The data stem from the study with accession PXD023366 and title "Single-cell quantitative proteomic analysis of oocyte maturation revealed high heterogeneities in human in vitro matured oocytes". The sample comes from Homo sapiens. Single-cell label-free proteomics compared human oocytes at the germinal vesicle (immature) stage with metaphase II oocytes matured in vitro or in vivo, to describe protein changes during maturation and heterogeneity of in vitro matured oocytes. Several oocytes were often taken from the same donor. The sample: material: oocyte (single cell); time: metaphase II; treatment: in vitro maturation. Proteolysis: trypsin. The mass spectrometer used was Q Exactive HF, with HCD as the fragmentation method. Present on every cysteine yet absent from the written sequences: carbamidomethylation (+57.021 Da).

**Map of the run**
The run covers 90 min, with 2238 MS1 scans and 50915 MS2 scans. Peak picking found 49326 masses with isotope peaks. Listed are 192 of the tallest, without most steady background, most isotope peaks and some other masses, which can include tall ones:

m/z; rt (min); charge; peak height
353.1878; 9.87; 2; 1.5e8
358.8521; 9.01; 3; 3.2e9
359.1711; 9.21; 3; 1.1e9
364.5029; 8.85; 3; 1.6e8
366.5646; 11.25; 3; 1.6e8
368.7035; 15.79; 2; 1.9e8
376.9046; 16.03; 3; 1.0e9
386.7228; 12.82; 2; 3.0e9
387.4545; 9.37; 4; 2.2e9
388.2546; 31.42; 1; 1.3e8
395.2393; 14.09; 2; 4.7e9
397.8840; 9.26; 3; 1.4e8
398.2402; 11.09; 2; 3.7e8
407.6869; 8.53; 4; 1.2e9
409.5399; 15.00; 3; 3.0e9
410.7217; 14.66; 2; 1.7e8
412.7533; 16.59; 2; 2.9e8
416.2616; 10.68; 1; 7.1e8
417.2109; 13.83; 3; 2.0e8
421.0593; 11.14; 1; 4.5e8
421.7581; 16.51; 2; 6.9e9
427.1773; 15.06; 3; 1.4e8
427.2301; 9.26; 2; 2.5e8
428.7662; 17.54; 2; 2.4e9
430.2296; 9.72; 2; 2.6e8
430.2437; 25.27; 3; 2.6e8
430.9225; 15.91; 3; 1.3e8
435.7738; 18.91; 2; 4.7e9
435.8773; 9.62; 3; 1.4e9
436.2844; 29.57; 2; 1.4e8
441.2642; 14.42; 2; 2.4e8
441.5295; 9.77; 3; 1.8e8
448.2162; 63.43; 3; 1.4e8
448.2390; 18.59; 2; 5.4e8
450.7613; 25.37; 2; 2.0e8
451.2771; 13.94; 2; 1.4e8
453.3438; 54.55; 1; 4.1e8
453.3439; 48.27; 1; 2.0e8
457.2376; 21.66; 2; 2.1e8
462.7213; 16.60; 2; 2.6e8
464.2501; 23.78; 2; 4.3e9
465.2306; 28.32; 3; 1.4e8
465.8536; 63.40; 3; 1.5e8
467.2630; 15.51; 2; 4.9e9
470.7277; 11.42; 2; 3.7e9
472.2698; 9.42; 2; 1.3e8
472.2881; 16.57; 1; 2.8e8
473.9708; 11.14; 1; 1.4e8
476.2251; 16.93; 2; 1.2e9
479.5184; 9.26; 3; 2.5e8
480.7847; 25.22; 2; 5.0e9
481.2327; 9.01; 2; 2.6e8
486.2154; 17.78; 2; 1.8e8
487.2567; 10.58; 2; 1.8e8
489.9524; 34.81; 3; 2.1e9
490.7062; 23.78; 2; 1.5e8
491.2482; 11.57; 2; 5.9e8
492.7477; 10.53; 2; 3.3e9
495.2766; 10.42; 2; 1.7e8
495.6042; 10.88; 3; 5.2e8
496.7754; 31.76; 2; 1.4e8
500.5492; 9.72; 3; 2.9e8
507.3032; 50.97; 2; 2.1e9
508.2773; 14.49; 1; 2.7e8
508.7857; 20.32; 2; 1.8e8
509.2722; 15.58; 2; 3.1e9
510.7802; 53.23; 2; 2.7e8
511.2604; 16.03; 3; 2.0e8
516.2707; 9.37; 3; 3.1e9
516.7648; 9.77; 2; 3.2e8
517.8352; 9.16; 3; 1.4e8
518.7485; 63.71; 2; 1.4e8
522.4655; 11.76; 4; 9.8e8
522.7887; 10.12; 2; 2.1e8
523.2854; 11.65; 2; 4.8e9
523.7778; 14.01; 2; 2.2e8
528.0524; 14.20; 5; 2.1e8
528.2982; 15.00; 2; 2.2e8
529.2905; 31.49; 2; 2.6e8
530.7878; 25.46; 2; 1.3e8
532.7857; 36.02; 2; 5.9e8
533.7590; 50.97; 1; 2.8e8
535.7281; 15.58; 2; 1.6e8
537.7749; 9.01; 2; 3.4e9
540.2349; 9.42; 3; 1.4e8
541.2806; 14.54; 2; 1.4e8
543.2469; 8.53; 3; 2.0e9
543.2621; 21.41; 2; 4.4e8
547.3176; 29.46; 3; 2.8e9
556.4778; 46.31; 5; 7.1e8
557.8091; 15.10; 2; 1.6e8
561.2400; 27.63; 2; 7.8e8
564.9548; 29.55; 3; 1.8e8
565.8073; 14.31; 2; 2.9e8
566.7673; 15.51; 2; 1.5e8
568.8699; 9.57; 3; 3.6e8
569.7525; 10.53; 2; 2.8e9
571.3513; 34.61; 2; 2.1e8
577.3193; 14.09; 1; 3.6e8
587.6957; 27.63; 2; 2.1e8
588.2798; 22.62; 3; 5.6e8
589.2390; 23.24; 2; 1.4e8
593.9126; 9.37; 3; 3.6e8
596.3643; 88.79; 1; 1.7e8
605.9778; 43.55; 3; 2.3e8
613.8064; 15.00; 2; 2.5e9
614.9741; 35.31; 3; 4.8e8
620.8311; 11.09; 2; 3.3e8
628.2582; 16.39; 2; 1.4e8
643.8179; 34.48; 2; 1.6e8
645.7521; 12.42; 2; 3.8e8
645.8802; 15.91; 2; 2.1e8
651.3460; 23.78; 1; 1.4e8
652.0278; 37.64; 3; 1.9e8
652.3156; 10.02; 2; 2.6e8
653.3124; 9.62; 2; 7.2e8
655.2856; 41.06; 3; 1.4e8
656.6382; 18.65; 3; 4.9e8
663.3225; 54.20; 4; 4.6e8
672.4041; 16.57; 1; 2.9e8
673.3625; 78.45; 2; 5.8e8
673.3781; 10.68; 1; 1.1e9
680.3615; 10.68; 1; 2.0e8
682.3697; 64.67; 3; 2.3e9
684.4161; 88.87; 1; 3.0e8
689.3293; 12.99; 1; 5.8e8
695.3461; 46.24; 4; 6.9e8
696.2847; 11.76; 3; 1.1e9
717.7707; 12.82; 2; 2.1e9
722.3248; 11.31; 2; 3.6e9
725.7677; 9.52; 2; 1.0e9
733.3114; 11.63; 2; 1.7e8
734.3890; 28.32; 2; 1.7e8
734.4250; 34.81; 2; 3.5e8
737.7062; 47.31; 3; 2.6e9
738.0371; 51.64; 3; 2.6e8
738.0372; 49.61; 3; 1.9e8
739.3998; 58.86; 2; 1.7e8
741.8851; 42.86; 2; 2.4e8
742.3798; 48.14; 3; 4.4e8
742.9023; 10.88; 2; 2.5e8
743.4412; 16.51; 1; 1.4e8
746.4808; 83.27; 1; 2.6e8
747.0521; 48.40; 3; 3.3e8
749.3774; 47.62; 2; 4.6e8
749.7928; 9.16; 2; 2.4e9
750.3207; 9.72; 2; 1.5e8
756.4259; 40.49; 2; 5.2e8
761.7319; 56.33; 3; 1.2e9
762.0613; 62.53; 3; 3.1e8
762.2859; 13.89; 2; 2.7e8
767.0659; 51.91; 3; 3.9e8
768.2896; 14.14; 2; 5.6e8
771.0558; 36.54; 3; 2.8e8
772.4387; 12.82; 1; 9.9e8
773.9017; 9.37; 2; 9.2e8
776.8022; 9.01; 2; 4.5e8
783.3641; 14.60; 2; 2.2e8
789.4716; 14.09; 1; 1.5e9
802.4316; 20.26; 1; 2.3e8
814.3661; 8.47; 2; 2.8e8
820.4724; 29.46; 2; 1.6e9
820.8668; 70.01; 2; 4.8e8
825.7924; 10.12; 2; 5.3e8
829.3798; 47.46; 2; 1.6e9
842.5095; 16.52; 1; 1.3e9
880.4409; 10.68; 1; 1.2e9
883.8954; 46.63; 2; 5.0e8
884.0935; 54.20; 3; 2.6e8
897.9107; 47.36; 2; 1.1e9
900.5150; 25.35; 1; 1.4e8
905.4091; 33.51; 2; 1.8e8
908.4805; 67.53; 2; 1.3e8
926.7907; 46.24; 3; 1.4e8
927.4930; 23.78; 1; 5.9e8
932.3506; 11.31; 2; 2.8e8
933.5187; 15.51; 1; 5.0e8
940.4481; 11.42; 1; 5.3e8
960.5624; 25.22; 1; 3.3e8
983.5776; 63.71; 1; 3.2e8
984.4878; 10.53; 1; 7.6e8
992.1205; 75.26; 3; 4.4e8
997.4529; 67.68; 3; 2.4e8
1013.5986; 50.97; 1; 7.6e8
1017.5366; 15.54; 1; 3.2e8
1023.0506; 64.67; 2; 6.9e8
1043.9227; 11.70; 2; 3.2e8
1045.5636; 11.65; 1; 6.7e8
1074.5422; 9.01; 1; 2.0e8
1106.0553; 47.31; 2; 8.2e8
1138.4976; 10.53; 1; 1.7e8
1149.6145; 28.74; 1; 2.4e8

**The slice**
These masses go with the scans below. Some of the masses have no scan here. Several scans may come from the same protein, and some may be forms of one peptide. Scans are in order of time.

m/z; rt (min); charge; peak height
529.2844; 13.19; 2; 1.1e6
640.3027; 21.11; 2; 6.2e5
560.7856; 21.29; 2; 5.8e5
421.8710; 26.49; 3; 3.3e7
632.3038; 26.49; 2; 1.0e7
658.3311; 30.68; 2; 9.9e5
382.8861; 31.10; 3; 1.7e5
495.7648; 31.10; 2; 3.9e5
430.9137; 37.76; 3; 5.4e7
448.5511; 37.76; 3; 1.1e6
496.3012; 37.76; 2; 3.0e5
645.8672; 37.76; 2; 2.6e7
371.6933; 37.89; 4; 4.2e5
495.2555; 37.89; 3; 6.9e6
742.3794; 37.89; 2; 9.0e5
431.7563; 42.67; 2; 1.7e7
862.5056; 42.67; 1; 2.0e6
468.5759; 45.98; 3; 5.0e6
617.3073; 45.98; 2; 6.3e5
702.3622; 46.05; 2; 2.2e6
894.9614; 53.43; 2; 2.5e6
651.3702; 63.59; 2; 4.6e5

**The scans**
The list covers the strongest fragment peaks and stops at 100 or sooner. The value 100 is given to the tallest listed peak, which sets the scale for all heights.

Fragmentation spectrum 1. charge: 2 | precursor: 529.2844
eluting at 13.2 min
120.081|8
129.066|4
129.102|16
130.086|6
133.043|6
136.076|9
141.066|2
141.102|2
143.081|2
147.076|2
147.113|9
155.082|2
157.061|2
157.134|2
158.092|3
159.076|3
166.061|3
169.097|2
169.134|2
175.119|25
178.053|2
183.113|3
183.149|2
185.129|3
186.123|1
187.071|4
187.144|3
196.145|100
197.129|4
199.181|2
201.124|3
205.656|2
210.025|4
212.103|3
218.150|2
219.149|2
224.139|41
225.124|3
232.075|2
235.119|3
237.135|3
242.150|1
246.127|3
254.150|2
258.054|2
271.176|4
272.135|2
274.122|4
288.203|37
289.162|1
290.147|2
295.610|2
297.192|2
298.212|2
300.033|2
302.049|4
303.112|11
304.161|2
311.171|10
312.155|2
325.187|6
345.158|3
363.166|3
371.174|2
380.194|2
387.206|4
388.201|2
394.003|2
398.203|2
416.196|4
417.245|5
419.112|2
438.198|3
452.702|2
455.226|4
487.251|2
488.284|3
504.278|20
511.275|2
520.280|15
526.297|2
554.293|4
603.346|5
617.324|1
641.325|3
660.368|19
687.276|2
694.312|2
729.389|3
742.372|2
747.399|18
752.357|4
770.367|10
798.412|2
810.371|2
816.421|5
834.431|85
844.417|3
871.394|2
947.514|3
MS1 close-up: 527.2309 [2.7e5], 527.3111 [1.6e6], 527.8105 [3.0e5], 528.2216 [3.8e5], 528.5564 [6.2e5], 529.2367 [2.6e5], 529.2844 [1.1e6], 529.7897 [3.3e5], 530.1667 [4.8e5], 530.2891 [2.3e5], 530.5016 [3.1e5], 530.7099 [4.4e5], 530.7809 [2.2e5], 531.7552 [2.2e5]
Peak assignments:
- 175.119: y1 +R
- 288.203: y2 +L
- 417.245: y3 +E
- 816.421: y7
- 242.150: b2 +LQ
- 641.325: b6
- 770.367: b7 +E
- 158.092: y1-NH3
- 271.176: y2-NH3
- 798.412: y7-H2O
- 224.139: b2-H2O
- 225.124: b2-NH3
- 752.357: b7-H2O
- 742.372: a7
- 520.280: precursor-H2O 2+
First choice: LQAAQEELR (confidence 85%)
Protein: Rootletin (CROCC, Q5TZA2) (or a close relative)

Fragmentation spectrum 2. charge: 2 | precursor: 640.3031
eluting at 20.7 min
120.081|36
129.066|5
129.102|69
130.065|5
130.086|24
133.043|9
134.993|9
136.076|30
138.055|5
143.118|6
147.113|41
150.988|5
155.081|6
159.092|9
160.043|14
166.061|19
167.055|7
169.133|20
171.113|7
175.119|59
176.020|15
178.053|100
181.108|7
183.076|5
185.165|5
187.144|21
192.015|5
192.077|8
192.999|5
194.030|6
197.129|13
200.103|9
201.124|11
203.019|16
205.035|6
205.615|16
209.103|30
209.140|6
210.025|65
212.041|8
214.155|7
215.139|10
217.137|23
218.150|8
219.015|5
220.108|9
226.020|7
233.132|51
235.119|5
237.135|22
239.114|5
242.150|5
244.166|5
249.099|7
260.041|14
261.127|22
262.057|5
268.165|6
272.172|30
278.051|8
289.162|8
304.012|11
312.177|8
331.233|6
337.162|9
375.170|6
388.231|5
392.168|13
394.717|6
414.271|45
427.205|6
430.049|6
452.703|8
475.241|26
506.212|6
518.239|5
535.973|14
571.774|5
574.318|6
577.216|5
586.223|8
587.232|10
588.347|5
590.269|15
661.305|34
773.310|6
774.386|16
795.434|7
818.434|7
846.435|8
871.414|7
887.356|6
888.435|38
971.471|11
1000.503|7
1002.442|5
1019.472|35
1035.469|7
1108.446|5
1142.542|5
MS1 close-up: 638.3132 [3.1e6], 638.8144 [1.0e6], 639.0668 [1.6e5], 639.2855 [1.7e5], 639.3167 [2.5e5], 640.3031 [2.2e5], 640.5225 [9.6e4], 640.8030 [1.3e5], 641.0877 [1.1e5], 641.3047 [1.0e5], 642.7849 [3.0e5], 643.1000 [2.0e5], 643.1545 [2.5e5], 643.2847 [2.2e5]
Peak assignments:
- 175.119: y1 +R
- 312.177: y2 +H
- 475.241: y3 +Y
- 590.269: y4 +D
- 661.305: y5 +A
- 774.386: y6 +L
- 888.435: y7 +N
- 1019.472: y8 +M
- 261.127: b2 +M[+15.9949]I
- 392.168: b3 +M
- 506.212: b4 +N
- 871.414: y7-NH3
- 1002.442: y8-NH3
- 197.129: b2-CH4SO
- 233.132: a2
- 136.076: imm Y
First choice: M[+15.9949]IMNLADYHR (confidence 99%)
Protein: KH domain-containing protein 3 (KHDC3L, Q587J8)

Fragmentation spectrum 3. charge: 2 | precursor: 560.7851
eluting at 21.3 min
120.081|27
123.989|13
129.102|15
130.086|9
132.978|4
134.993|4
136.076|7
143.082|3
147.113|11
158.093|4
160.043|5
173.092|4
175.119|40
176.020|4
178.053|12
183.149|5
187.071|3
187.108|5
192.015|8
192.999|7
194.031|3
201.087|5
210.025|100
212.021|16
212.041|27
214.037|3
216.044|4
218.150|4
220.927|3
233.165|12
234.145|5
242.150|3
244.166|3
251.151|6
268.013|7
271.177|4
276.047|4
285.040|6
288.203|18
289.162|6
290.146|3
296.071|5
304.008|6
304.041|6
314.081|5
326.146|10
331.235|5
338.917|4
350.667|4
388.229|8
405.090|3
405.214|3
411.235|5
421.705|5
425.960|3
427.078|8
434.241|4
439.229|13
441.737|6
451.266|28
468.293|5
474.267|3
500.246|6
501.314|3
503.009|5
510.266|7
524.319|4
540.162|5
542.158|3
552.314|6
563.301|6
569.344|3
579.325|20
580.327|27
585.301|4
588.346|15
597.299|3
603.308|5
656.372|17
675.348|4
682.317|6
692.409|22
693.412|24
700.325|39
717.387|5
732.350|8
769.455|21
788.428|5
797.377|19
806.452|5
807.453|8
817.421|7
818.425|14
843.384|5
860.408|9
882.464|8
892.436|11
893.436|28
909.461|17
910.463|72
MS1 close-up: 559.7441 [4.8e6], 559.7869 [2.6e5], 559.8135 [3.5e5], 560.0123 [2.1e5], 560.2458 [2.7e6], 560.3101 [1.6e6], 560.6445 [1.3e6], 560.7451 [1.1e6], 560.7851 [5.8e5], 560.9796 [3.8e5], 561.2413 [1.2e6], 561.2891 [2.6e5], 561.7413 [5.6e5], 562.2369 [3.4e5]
Peak assignments:
- 175.119: y1 +R
- 290.146: y2 +D
- 474.267: y4 +AI
- 603.308: y5 +E
- 732.350: y6 +E
- 860.408: y7 +Q
- 158.093: y1-NH3
- 585.301: y5-H2O
- 843.384: y7-NH3
- 421.705: y7-H2O 2+
- 500.246: b4-H2O
- 700.325: b6-H2O
- 233.165: a2
- 120.081: imm F
First choice: FLQEEAIDR (confidence 99%)
Protein: Sorting nexin-12 (SNX12, Q9UMY4)

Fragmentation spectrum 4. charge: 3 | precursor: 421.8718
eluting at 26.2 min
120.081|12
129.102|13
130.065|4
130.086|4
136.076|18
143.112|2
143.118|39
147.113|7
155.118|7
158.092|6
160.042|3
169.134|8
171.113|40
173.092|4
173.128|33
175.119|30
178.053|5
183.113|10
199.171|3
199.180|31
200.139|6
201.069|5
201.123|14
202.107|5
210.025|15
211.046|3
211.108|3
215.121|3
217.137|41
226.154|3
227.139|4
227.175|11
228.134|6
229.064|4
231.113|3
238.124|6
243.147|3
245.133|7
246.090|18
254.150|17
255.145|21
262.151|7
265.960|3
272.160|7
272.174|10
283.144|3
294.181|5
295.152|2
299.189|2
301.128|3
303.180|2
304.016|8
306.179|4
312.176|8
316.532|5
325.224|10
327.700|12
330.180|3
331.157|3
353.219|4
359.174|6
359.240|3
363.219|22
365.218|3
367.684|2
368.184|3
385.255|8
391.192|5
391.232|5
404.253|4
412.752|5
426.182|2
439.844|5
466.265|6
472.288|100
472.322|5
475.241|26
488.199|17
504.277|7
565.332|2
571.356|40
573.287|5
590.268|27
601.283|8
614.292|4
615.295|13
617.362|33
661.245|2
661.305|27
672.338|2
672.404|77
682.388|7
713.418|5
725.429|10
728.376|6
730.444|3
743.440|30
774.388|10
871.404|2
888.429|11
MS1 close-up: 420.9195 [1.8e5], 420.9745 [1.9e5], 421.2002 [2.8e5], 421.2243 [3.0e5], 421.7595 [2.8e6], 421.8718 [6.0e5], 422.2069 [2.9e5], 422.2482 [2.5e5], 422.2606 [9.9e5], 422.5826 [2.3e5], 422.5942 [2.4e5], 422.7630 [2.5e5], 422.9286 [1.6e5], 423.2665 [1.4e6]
Relative to scan 2, the neutral mass is about 16.00 Da lighter. Shared peaks include that scan's y1, y2, y3, y4, y5, y6 and y7. Moved by the same mass: scan 2's b2 to 245.133.
Peak assignments:
- 175.119: y1 +R
- 312.176: y2 +H
- 475.241: y3 +Y
- 238.124: y3 2+
- 590.268: y4 +D
- 661.305: y5 +A
- 331.157: y5 2+
- 774.388: y6 +L
- 888.429: y7 +N
- 245.133: b2 +MI
- 158.092: y1-NH3
- 295.152: y2-NH3
- 871.404: y7-NH3
- 217.137: a2
- 136.076: imm Y
First choice: MIMNLADYHR (confidence 99%)
Protein: KH domain-containing protein 3 (KHDC3L, Q587J8)
Probably co-isolated: VATVSLPR (2+), giving b2 171.113, b3 272.160, y3 385.255, y4 472.288, y5 571.356, y6 672.404, y7 743.440

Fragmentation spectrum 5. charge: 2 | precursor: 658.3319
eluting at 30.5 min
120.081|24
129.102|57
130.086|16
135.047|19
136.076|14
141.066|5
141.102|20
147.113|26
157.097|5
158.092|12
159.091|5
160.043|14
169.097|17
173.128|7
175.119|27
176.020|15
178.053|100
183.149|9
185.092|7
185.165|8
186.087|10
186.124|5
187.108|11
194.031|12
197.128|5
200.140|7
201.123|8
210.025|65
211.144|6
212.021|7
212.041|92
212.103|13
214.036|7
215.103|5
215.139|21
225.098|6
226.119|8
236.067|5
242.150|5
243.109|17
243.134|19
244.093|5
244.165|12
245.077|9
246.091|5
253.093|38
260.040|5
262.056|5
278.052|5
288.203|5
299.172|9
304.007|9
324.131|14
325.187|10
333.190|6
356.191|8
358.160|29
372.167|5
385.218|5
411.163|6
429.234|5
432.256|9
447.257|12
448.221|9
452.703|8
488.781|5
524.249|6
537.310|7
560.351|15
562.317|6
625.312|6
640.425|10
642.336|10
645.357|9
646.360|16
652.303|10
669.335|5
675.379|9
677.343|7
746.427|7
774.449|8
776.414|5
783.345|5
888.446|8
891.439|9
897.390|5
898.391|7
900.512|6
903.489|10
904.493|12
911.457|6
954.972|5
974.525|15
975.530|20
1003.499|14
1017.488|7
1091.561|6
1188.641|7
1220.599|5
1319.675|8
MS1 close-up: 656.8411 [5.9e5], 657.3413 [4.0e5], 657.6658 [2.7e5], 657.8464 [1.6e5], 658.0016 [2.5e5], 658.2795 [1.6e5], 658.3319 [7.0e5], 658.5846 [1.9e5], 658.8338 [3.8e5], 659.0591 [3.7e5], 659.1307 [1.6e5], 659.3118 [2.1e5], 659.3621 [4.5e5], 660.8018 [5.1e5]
Peak assignments:
- 147.113: y1 +K
- 888.446: y7
- 1017.488: y8 +E
- 186.087: b2 +NA
- 299.172: b3 +L
- 129.102: y1-H2O
- 130.086: y1-NH3
- 158.092: a2
- 136.076: imm Y
First choice: NALESYTYNIK (confidence 90%)
Protein: Heat shock-related 70 kDa protein 2 (HSPA2, P54652)

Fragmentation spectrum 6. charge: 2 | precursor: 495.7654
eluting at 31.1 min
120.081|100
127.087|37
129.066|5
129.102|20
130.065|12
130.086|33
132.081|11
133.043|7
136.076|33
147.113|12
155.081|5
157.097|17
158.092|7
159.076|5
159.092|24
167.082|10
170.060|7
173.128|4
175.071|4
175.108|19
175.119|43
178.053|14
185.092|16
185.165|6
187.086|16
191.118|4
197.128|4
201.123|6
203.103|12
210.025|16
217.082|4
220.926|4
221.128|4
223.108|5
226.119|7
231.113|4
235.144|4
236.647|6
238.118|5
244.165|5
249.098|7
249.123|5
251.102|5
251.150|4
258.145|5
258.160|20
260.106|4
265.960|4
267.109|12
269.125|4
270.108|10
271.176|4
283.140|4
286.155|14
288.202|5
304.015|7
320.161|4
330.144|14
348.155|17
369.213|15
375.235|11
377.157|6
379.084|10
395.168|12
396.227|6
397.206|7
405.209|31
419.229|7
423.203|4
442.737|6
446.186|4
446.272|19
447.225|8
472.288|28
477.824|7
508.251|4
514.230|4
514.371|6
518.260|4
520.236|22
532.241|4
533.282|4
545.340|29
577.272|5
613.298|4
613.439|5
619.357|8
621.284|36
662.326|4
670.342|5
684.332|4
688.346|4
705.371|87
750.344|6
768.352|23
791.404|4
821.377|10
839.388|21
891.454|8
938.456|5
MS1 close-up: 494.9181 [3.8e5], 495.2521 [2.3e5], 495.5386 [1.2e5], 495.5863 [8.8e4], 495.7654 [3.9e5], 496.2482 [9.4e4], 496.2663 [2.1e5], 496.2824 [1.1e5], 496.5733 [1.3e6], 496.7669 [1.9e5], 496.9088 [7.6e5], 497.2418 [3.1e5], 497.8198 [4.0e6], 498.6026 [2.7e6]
Peak assignments:
- 175.119: y1 +R
- 288.202: y2 +L
- 375.235: y3 +S
- 446.272: y4 +A
- 545.340: y5 +V
- 705.371: y6 +C
- 891.454: y7 +W
- 286.155: b2 +VW
- 446.186: b3 +C
- 158.092: y1-NH3
- 271.176: y2-NH3
- 688.346: y6-NH3
- 258.160: a2
- 258.145: VAS internal
- 133.043: imm C(cam)
- 159.092: imm W
First choice: VWCVASLR (confidence 99%)
Protein: Coatomer subunit beta' (COPB2, P35606)
Probably co-isolated: EHQISPGDFPSLR (3+), giving b2 267.109, b3 395.168, y4 472.288, b4 508.251, y5 619.357, y7 791.404

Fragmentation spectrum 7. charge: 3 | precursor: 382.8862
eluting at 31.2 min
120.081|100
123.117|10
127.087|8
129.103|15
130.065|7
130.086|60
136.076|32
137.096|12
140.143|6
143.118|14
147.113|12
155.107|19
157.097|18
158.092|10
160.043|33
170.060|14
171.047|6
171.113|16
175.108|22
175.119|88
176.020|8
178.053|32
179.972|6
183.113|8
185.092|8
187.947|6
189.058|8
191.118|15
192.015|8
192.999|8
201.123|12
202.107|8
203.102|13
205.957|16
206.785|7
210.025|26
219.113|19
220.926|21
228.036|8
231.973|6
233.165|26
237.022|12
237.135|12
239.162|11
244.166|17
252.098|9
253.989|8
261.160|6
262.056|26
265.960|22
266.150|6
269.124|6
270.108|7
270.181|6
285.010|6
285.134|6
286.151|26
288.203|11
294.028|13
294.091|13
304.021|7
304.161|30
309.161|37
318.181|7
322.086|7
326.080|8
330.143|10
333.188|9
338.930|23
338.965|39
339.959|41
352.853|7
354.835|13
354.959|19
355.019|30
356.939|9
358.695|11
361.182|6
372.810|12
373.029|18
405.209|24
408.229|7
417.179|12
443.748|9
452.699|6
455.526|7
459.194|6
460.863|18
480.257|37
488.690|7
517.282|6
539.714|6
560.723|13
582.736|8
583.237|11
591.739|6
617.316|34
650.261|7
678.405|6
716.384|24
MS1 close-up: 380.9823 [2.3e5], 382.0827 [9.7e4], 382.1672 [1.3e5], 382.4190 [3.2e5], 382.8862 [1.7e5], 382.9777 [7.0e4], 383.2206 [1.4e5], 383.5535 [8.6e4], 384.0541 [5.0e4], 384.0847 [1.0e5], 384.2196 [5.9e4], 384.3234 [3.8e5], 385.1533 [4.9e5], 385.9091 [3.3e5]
Peak assignments:
- 175.119: y1 +R
- 333.188: y3 +AS
- 480.257: y4 +F
- 617.316: y5 +H
- 309.161: y5 2+
- 716.384: y6 +V
- 358.695: y6 2+
- 408.229: y7 2+ +V
- 443.748: y8 2+ +A
- 517.282: y9 2+ +F
- 261.160: b2 +LF
- 158.092: y1-NH3
- 233.165: a2
- 270.181: AVV internal
- 318.181: FAV internal
- 120.081: imm F
First choice: LFAVVHFASR (confidence 99%)
Protein: Large ribosomal subunit protein bL21m (MRPL21, Q7Z2W9)

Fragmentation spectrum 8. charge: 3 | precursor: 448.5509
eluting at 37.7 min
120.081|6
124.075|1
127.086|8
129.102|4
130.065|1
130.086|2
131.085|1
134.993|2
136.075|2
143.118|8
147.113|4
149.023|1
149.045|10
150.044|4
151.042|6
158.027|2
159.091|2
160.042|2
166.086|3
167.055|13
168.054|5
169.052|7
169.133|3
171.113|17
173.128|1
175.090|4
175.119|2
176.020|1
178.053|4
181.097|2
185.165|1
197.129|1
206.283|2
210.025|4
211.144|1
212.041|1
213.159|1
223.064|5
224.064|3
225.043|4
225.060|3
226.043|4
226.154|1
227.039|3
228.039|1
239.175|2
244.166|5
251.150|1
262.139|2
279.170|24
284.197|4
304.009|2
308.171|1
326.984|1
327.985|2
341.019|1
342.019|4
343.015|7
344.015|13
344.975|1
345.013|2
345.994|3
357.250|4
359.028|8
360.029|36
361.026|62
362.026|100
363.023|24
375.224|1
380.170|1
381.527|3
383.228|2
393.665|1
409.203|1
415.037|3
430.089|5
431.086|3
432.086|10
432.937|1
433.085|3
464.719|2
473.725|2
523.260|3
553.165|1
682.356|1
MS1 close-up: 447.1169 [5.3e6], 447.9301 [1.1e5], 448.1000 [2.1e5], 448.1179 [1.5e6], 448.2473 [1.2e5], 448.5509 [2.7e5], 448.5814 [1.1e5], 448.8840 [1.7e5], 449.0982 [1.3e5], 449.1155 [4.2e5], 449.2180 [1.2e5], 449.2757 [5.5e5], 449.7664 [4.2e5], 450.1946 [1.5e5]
Peak assignments: none
First choice: not identified

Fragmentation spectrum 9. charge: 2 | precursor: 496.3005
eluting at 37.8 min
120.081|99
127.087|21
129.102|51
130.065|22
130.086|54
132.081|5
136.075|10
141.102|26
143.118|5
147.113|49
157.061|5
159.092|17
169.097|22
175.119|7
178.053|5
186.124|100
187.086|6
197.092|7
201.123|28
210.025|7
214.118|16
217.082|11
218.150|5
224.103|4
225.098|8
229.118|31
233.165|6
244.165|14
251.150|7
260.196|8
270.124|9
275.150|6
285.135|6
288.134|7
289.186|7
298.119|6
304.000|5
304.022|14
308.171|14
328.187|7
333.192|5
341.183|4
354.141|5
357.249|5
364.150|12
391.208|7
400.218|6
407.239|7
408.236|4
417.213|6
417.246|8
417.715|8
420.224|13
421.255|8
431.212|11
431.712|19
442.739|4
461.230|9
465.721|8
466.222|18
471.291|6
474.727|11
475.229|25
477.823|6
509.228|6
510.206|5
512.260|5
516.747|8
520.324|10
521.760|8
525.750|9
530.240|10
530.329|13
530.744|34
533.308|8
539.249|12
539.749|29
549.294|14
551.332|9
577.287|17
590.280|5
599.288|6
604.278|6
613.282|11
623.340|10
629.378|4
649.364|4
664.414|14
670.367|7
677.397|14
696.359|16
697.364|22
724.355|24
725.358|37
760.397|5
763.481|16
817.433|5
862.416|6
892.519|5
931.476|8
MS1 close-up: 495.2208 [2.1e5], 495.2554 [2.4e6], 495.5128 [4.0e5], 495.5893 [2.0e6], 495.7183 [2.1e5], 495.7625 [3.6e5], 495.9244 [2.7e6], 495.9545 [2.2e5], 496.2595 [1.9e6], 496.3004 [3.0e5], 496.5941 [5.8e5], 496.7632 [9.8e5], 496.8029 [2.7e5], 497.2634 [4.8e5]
Peak assignments:
- 147.113: y1 +K
- 244.165: y2 +P
- 357.249: y3 +L
- 551.332: y5 +GH
- 664.414: y6 +L
- 763.481: y7 +V
- 892.519: y8 +E
- 229.118: b2 +VE
- 328.187: b3 +V
- 129.102: y1-H2O
- 130.086: y1-NH3
- 201.123: a2
First choice: VEVLGHLPK (confidence 99%)
Protein: KH domain-containing protein 3 (KHDC3L, Q587J8)

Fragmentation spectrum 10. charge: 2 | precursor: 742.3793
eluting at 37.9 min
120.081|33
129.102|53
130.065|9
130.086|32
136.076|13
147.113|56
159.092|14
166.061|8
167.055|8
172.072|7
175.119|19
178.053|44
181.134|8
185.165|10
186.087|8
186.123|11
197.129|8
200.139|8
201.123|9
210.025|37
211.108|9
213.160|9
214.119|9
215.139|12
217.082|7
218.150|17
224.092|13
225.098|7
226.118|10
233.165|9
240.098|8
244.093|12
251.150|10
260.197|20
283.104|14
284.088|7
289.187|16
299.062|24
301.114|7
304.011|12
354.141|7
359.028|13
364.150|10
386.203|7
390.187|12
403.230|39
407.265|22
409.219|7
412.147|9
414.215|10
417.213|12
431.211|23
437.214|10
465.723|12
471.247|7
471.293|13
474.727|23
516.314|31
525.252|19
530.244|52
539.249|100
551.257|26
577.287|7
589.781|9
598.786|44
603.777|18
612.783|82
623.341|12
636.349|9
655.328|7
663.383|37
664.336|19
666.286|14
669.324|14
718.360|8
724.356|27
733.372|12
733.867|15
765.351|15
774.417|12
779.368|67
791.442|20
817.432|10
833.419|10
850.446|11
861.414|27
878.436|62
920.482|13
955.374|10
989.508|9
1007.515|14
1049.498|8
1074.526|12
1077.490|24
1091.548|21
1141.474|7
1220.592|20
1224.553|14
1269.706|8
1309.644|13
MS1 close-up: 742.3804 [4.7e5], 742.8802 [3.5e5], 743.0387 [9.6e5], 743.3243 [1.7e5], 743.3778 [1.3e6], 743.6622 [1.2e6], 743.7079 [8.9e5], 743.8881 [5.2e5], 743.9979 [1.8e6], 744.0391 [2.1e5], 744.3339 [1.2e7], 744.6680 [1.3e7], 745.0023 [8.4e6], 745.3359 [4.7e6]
Peak assignments:
- 147.113: y1 +K
- 260.197: y2 +L
- 407.265: y3 +F
- 623.341: y5 +SE
- 577.287: b4
- 724.356: b5 +F
- 861.414: b6 +H
- 431.211: b6 2+
- 474.727: b7 2+ +S
- 1077.490: b8 +E
- 539.249: b8 2+
- 1224.553: b9 +F
- 612.783: b9 2+
- 669.324: b10 2+ +L
- 129.102: y1-H2O
- 130.086: y1-NH3
- 1309.644: y10-H2O
- 655.328: y10-H2O 2+
- 465.723: b7-H2O 2+
- 530.244: b8-H2O 2+
- 603.777: b9-H2O 2+
- 833.419: a6
- 1049.498: a8
- 733.372: precursor-H2O 2+
- 733.867: precursor-NH3 2+
- 354.141: HSE internal
- 364.150: SEF internal
- 120.081: imm F
- 159.092: imm W
First choice: RFSWFHSEFLK (confidence 99%)
Protein: KH domain-containing protein 3 (KHDC3L, Q587J8)

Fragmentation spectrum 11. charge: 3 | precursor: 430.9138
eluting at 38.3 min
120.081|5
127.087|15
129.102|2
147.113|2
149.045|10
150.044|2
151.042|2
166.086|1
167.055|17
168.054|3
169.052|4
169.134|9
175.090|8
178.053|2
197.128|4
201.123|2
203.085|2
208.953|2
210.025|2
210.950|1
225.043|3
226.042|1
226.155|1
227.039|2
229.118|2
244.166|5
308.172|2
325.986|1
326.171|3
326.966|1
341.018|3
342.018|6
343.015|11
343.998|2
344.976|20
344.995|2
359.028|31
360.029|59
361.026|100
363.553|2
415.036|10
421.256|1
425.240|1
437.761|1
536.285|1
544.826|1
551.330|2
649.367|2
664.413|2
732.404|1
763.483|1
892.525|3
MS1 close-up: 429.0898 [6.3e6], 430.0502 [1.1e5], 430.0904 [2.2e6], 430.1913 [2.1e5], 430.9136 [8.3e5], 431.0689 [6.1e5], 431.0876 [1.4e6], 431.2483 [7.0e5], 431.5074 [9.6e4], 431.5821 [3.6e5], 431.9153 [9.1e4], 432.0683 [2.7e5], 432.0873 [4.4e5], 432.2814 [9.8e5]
Compared with scan 9, the neutral mass is about 299.13 Da heavier. The two peak together, so the shorter may have broken off the longer in the ion source. The peaks in common include scan 9's y1, y2, y5, y6, y7 and y8.
Peak assignments:
- 147.113: y1 +K
- 244.166: y2 +P
- 551.330: y5 +GHL
- 664.413: y6 +L
- 763.483: y7 +V
- 892.525: y8 +E
- 544.826: y10 2+ +PV
- 363.553: y10 3+
- 203.085: b2 +AM
- 129.102: y1-H2O
- 226.155: y2-H2O
- 437.761: y8-H2O 2+
- 175.090: a2
- 425.240: precursor-NH3 3+
First choice: AMPVEVLGHLPK (confidence 90%)
Protein: KH domain-containing protein 3 (KHDC3L, Q587J8)

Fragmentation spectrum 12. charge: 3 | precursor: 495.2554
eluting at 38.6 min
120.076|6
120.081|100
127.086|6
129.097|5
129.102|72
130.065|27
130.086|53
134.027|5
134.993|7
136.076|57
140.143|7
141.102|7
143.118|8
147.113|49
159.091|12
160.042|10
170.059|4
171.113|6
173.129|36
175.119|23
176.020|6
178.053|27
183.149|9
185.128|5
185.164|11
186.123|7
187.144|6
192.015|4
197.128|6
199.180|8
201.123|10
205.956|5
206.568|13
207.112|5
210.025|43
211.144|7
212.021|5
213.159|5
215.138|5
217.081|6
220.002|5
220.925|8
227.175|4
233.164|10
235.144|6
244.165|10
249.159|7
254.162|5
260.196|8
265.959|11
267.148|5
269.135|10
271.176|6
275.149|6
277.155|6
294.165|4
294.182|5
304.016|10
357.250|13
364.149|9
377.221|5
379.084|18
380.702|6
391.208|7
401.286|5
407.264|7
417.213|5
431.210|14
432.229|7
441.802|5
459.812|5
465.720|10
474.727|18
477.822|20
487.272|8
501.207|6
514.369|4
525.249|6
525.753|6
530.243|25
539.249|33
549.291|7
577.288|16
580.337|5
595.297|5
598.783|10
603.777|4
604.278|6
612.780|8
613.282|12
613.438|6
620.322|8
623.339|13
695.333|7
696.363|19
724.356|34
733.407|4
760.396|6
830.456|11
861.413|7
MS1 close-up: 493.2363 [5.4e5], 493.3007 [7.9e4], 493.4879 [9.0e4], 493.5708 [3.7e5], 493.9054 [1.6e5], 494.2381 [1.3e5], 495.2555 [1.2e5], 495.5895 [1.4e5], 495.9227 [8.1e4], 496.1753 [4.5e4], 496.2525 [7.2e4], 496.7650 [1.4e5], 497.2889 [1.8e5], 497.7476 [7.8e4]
The same neutral mass as scan 10, in a different charge state. Recurring here: scan 10's b6 2+, b7 2+, b8 2+, b9 2+, y1, y2, y3 and y5.
Peak assignments:
- 147.113: y1 +K
- 260.196: y2 +L
- 407.264: y3 +F
- 623.339: y5 +SE
- 760.396: y6 +H
- 380.702: y6 2+
- 391.208: b3 +RFS
- 577.288: b4 +W
- 724.356: b5 +F
- 861.413: b6 +H
- 431.210: b6 2+
- 474.727: b7 2+ +S
- 539.249: b8 2+ +E
- 612.780: b9 2+ +F
- 129.102: y1-H2O
- 130.086: y1-NH3
- 465.720: b7-H2O 2+
- 530.243: b8-H2O 2+
- 603.777: b9-H2O 2+
- 549.291: a4
- 696.363: a5
- 364.149: SEF internal
- 501.207: FHSE internal
- 120.081: imm F
- 159.091: imm W
- 604.278: b9-H2O 2+ isotope
- 613.282: b9 2+ isotope
First choice: RFSWFHSEFLK (confidence 99%)
Protein: KH domain-containing protein 3 (KHDC3L, Q587J8)

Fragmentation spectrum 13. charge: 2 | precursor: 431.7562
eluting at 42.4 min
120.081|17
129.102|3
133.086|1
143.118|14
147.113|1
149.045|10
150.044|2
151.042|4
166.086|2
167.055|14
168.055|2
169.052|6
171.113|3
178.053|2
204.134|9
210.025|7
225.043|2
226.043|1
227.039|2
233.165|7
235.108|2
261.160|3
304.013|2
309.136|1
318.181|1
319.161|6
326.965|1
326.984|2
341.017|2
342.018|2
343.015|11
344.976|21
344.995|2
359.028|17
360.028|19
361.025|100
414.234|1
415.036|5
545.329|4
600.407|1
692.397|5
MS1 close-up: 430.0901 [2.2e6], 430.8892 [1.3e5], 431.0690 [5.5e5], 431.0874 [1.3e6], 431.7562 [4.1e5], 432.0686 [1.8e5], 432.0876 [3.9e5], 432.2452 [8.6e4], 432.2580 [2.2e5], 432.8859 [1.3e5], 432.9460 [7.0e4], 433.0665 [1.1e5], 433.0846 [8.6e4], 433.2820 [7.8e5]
Peak assignments:
- 147.113: y1 +K
- 204.134: y2 +G
- 319.161: y3 +D
- 545.329: y5 +II
- 692.397: y6 +F
- 171.113: b2 +GL
- 318.181: b3 +F
- 129.102: y1-H2O
- 414.234: y4-H2O
- 143.118: a2
- 120.081: imm F
First choice: GLFIIDGK (confidence 98%)
Protein: Peroxiredoxin-2 (PRDX2, P32119)

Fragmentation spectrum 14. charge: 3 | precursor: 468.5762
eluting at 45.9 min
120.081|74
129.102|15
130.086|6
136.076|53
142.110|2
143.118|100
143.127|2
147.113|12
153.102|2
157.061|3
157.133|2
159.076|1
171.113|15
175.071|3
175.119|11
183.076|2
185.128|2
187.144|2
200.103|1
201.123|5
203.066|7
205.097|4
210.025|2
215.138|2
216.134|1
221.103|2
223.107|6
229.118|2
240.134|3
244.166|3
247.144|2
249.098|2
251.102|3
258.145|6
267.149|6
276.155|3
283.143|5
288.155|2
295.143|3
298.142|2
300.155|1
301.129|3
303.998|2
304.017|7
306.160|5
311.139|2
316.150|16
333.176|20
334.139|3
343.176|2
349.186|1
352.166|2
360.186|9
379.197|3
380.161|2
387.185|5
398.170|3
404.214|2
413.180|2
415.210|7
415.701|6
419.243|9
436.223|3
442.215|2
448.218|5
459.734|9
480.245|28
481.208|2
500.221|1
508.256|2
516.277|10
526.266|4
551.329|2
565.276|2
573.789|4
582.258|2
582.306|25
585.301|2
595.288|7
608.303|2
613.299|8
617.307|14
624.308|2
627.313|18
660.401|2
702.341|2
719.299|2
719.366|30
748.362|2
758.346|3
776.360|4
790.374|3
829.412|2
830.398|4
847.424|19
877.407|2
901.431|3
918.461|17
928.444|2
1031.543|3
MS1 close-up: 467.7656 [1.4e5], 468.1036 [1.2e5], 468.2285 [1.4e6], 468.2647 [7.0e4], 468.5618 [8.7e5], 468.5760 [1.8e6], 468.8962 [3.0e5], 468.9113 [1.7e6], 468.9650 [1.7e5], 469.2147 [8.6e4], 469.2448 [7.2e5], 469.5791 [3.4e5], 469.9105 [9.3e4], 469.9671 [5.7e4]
Peak assignments:
- 175.119: y1 +R
- 306.160: y2 +M
- 419.243: y3 +L
- 582.306: y4 +Y
- 719.366: y5 +H
- 360.186: y5 2+
- 847.424: y6 +Q
- 918.461: y7 +A
- 459.734: y7 2+
- 1031.543: y8 +L
- 516.277: y8 2+
- 573.789: y9 2+ +D
- 617.307: y10 2+ +S
- 171.113: b2 +GI
- 258.145: b3 +S
- 565.276: y4-NH3
- 283.143: y4-NH3 2+
- 702.341: y5-NH3
- 830.398: y6-NH3
- 415.701: y6-NH3 2+
- 901.431: y7-NH3
- 608.303: y10-H2O 2+
- 153.102: b2-H2O
- 240.134: b3-H2O
- 143.118: a2
- 157.133: LA-CO internal
- 175.071: SD-CO internal
- 185.128: LA internal
- 200.103: AQ internal
- 201.123: IS internal
- 203.066: SD internal
- 229.118: DL internal
- 298.142: ISD-H2O internal
- 300.155: DLA internal
- 301.129: HY internal
- 316.150: ISD internal
- 387.185: SDLA internal
- 500.221: AQHY internal
- 136.076: imm Y
First choice: GISDLAQHYLMR (confidence 99%)
Protein: T-complex protein 1 subunit gamma (CCT3, P49368)
Probably co-isolated: KSYFSYFFGEK (3+), giving y1 147.113, b2 216.134, y2 276.155, y3 333.176, b3 379.197, y4 480.245, b4 526.266, b5 613.299, y5 627.313, b6 776.360, y6 790.374, y7 877.407

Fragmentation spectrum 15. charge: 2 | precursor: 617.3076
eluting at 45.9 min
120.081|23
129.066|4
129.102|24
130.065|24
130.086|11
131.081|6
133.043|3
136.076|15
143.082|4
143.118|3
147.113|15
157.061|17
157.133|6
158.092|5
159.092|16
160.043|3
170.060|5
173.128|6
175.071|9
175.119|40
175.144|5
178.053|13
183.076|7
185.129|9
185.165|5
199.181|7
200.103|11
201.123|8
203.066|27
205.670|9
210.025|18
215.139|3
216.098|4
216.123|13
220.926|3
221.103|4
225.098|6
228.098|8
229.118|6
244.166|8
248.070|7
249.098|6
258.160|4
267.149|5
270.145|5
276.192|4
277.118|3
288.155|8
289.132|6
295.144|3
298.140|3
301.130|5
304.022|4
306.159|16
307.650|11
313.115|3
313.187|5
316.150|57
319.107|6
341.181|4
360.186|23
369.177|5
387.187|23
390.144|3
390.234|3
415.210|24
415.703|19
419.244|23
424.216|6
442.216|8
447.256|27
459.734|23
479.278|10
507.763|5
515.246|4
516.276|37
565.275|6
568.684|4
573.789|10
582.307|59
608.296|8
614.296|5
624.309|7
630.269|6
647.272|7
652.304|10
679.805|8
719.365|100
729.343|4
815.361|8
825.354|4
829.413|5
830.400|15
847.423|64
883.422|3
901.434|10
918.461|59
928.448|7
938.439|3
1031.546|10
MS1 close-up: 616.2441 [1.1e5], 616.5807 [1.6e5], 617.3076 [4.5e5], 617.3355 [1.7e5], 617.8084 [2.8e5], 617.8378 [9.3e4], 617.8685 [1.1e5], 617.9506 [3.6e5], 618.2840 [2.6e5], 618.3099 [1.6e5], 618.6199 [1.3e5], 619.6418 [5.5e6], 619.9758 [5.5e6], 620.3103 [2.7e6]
Against scan 14, the neutral mass is about 170.11 Da lighter. The two peak together, so the shorter may have broken off the longer in the ion source. Recurring here: scan 14's y5, y5 2+, y6, y7, y7 2+, y8, y8 2+ and y9 2+.
Peak assignments:
- 175.119: y1 +R
- 306.159: y2 +M
- 419.244: y3 +L
- 582.307: y4 +Y
- 719.365: y5 +H
- 360.186: y5 2+
- 847.423: y6 +Q
- 424.216: y6 2+
- 918.461: y7 +A
- 459.734: y7 2+
- 1031.546: y8 +L
- 516.276: y8 2+
- 573.789: y9 2+ +D
- 203.066: b2 +SD
- 316.150: b3 +L
- 387.187: b4 +A
- 515.246: b5 +Q
- 652.304: b6 +H
- 815.361: b7 +Y
- 928.448: b8 +L
- 158.092: y1-NH3
- 289.132: y2-NH3
- 565.275: y4-NH3
- 830.400: y6-NH3
- 415.703: y6-NH3 2+
- 901.434: y7-NH3
- 507.763: y8-NH3 2+
- 298.140: b3-H2O
- 369.177: b4-H2O
- 175.071: a2
- 288.155: a3
- 624.309: a6
- 608.296: precursor-H2O 2+
- 157.133: LA-CO internal
- 185.129: LA internal
- 200.103: AQ internal
- 201.123: DL-CO internal
- 229.118: DL internal
- 301.130: HY internal
- 313.187: LAQ internal
- 136.076: imm Y
First choice: SDLAQHYLMR (confidence 99%)
Protein: T-complex protein 1 subunit gamma (CCT3, P49368)

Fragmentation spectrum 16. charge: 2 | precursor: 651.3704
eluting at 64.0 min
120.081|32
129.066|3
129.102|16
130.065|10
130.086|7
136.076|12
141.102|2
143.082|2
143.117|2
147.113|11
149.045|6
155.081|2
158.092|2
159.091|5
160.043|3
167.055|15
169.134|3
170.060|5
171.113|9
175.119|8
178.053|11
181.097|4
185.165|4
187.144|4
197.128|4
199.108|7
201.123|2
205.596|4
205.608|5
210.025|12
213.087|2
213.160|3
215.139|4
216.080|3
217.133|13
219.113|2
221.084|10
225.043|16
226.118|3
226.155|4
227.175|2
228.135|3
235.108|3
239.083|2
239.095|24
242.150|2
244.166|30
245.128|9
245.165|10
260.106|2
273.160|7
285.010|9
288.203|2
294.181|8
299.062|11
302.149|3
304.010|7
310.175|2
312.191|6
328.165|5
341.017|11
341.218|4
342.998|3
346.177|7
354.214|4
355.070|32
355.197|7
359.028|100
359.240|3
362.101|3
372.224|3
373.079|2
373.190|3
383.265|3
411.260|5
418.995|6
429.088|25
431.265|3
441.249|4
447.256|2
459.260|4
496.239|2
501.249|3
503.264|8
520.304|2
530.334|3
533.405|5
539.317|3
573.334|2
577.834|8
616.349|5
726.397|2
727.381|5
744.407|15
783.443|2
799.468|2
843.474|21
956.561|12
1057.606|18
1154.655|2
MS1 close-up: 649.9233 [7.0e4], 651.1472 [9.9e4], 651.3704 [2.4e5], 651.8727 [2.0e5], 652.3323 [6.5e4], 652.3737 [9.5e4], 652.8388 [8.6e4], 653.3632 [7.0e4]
Peak assignments:
- 147.113: y1 +K
- 244.166: y2 +P
- 372.224: y3 +Q
- 503.264: y4 +M
- 616.349: y5 +L
- 744.407: y6 +Q
- 843.474: y7 +V
- 956.561: y8 +L
- 1057.606: y9 +T
- 1154.655: y10 +P
- 577.834: y10 2+
- 245.128: b2 +FP
- 346.177: b3 +T
- 459.260: b4 +L
- 799.468: b7 +VQL
- 129.102: y1-H2O
- 130.086: y1-NH3
- 226.155: y2-H2O
- 354.214: y3-H2O
- 355.197: y3-NH3
- 727.381: y6-NH3
- 520.304: y9-H2O 2+
- 328.165: b3-H2O
- 441.249: b4-H2O
- 217.133: a2
- 431.265: a4
- 294.181: PTL-H2O internal
- 312.191: PTL internal
- 341.218: LVQ internal
- 373.190: QLM internal
- 411.260: PTLV internal
- 501.249: QLMQ internal
- 539.317: PTLVQ internal
- 120.081: imm F
First choice: FPTLVQLMQPK (confidence 99%)
Protein: KH domain-containing protein 3 (KHDC3L, Q587J8)

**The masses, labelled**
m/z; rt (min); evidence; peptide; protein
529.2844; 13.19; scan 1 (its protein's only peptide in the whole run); LQAAQEELR; CROCC (or a close relative) (rests on one peptide)
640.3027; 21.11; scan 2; M[+15.9949]IMNLADYHR; KHDC3L
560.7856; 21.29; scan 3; FLQEEAIDR; SNX12
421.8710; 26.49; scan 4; MIMNLADYHR; KHDC3L
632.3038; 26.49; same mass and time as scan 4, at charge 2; MIMNLADYHR; KHDC3L
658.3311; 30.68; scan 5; NALESYTYNIK; HSPA2
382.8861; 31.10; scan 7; LFAVVHFASR; MRPL21
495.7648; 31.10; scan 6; VWCVASLR; COPB2
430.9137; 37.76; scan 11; AMPVEVLGHLPK; KHDC3L
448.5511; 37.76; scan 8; unassigned; -
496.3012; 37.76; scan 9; VEVLGHLPK; KHDC3L
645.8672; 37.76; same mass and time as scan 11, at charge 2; AMPVEVLGHLPK; KHDC3L
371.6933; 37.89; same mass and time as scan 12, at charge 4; RFSWFHSEFLK; KHDC3L
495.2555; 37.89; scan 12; RFSWFHSEFLK; KHDC3L
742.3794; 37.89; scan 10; RFSWFHSEFLK; KHDC3L
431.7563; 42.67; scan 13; GLFIIDGK; PRDX2
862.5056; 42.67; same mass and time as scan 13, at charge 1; GLFIIDGK; PRDX2
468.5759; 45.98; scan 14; GISDLAQHYLMR; CCT3
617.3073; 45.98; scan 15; SDLAQHYLMR; CCT3
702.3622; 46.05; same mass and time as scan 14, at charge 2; GISDLAQHYLMR; CCT3
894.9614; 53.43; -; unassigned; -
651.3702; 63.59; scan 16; FPTLVQLMQPK; KHDC3L

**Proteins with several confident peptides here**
- Scans 2, 4, 9, 10, 11, 12 and 16: 5 peptides of KH domain-containing protein 3 (KHDC3L, Q587J8). These scans cover residues 7-40 and 102-111 of its 217 residues.
- Scans 14 and 15: 2 peptides of T-complex protein 1 subunit gamma (CCT3, P49368). These scans cover residues 295-306 of its 545 residues.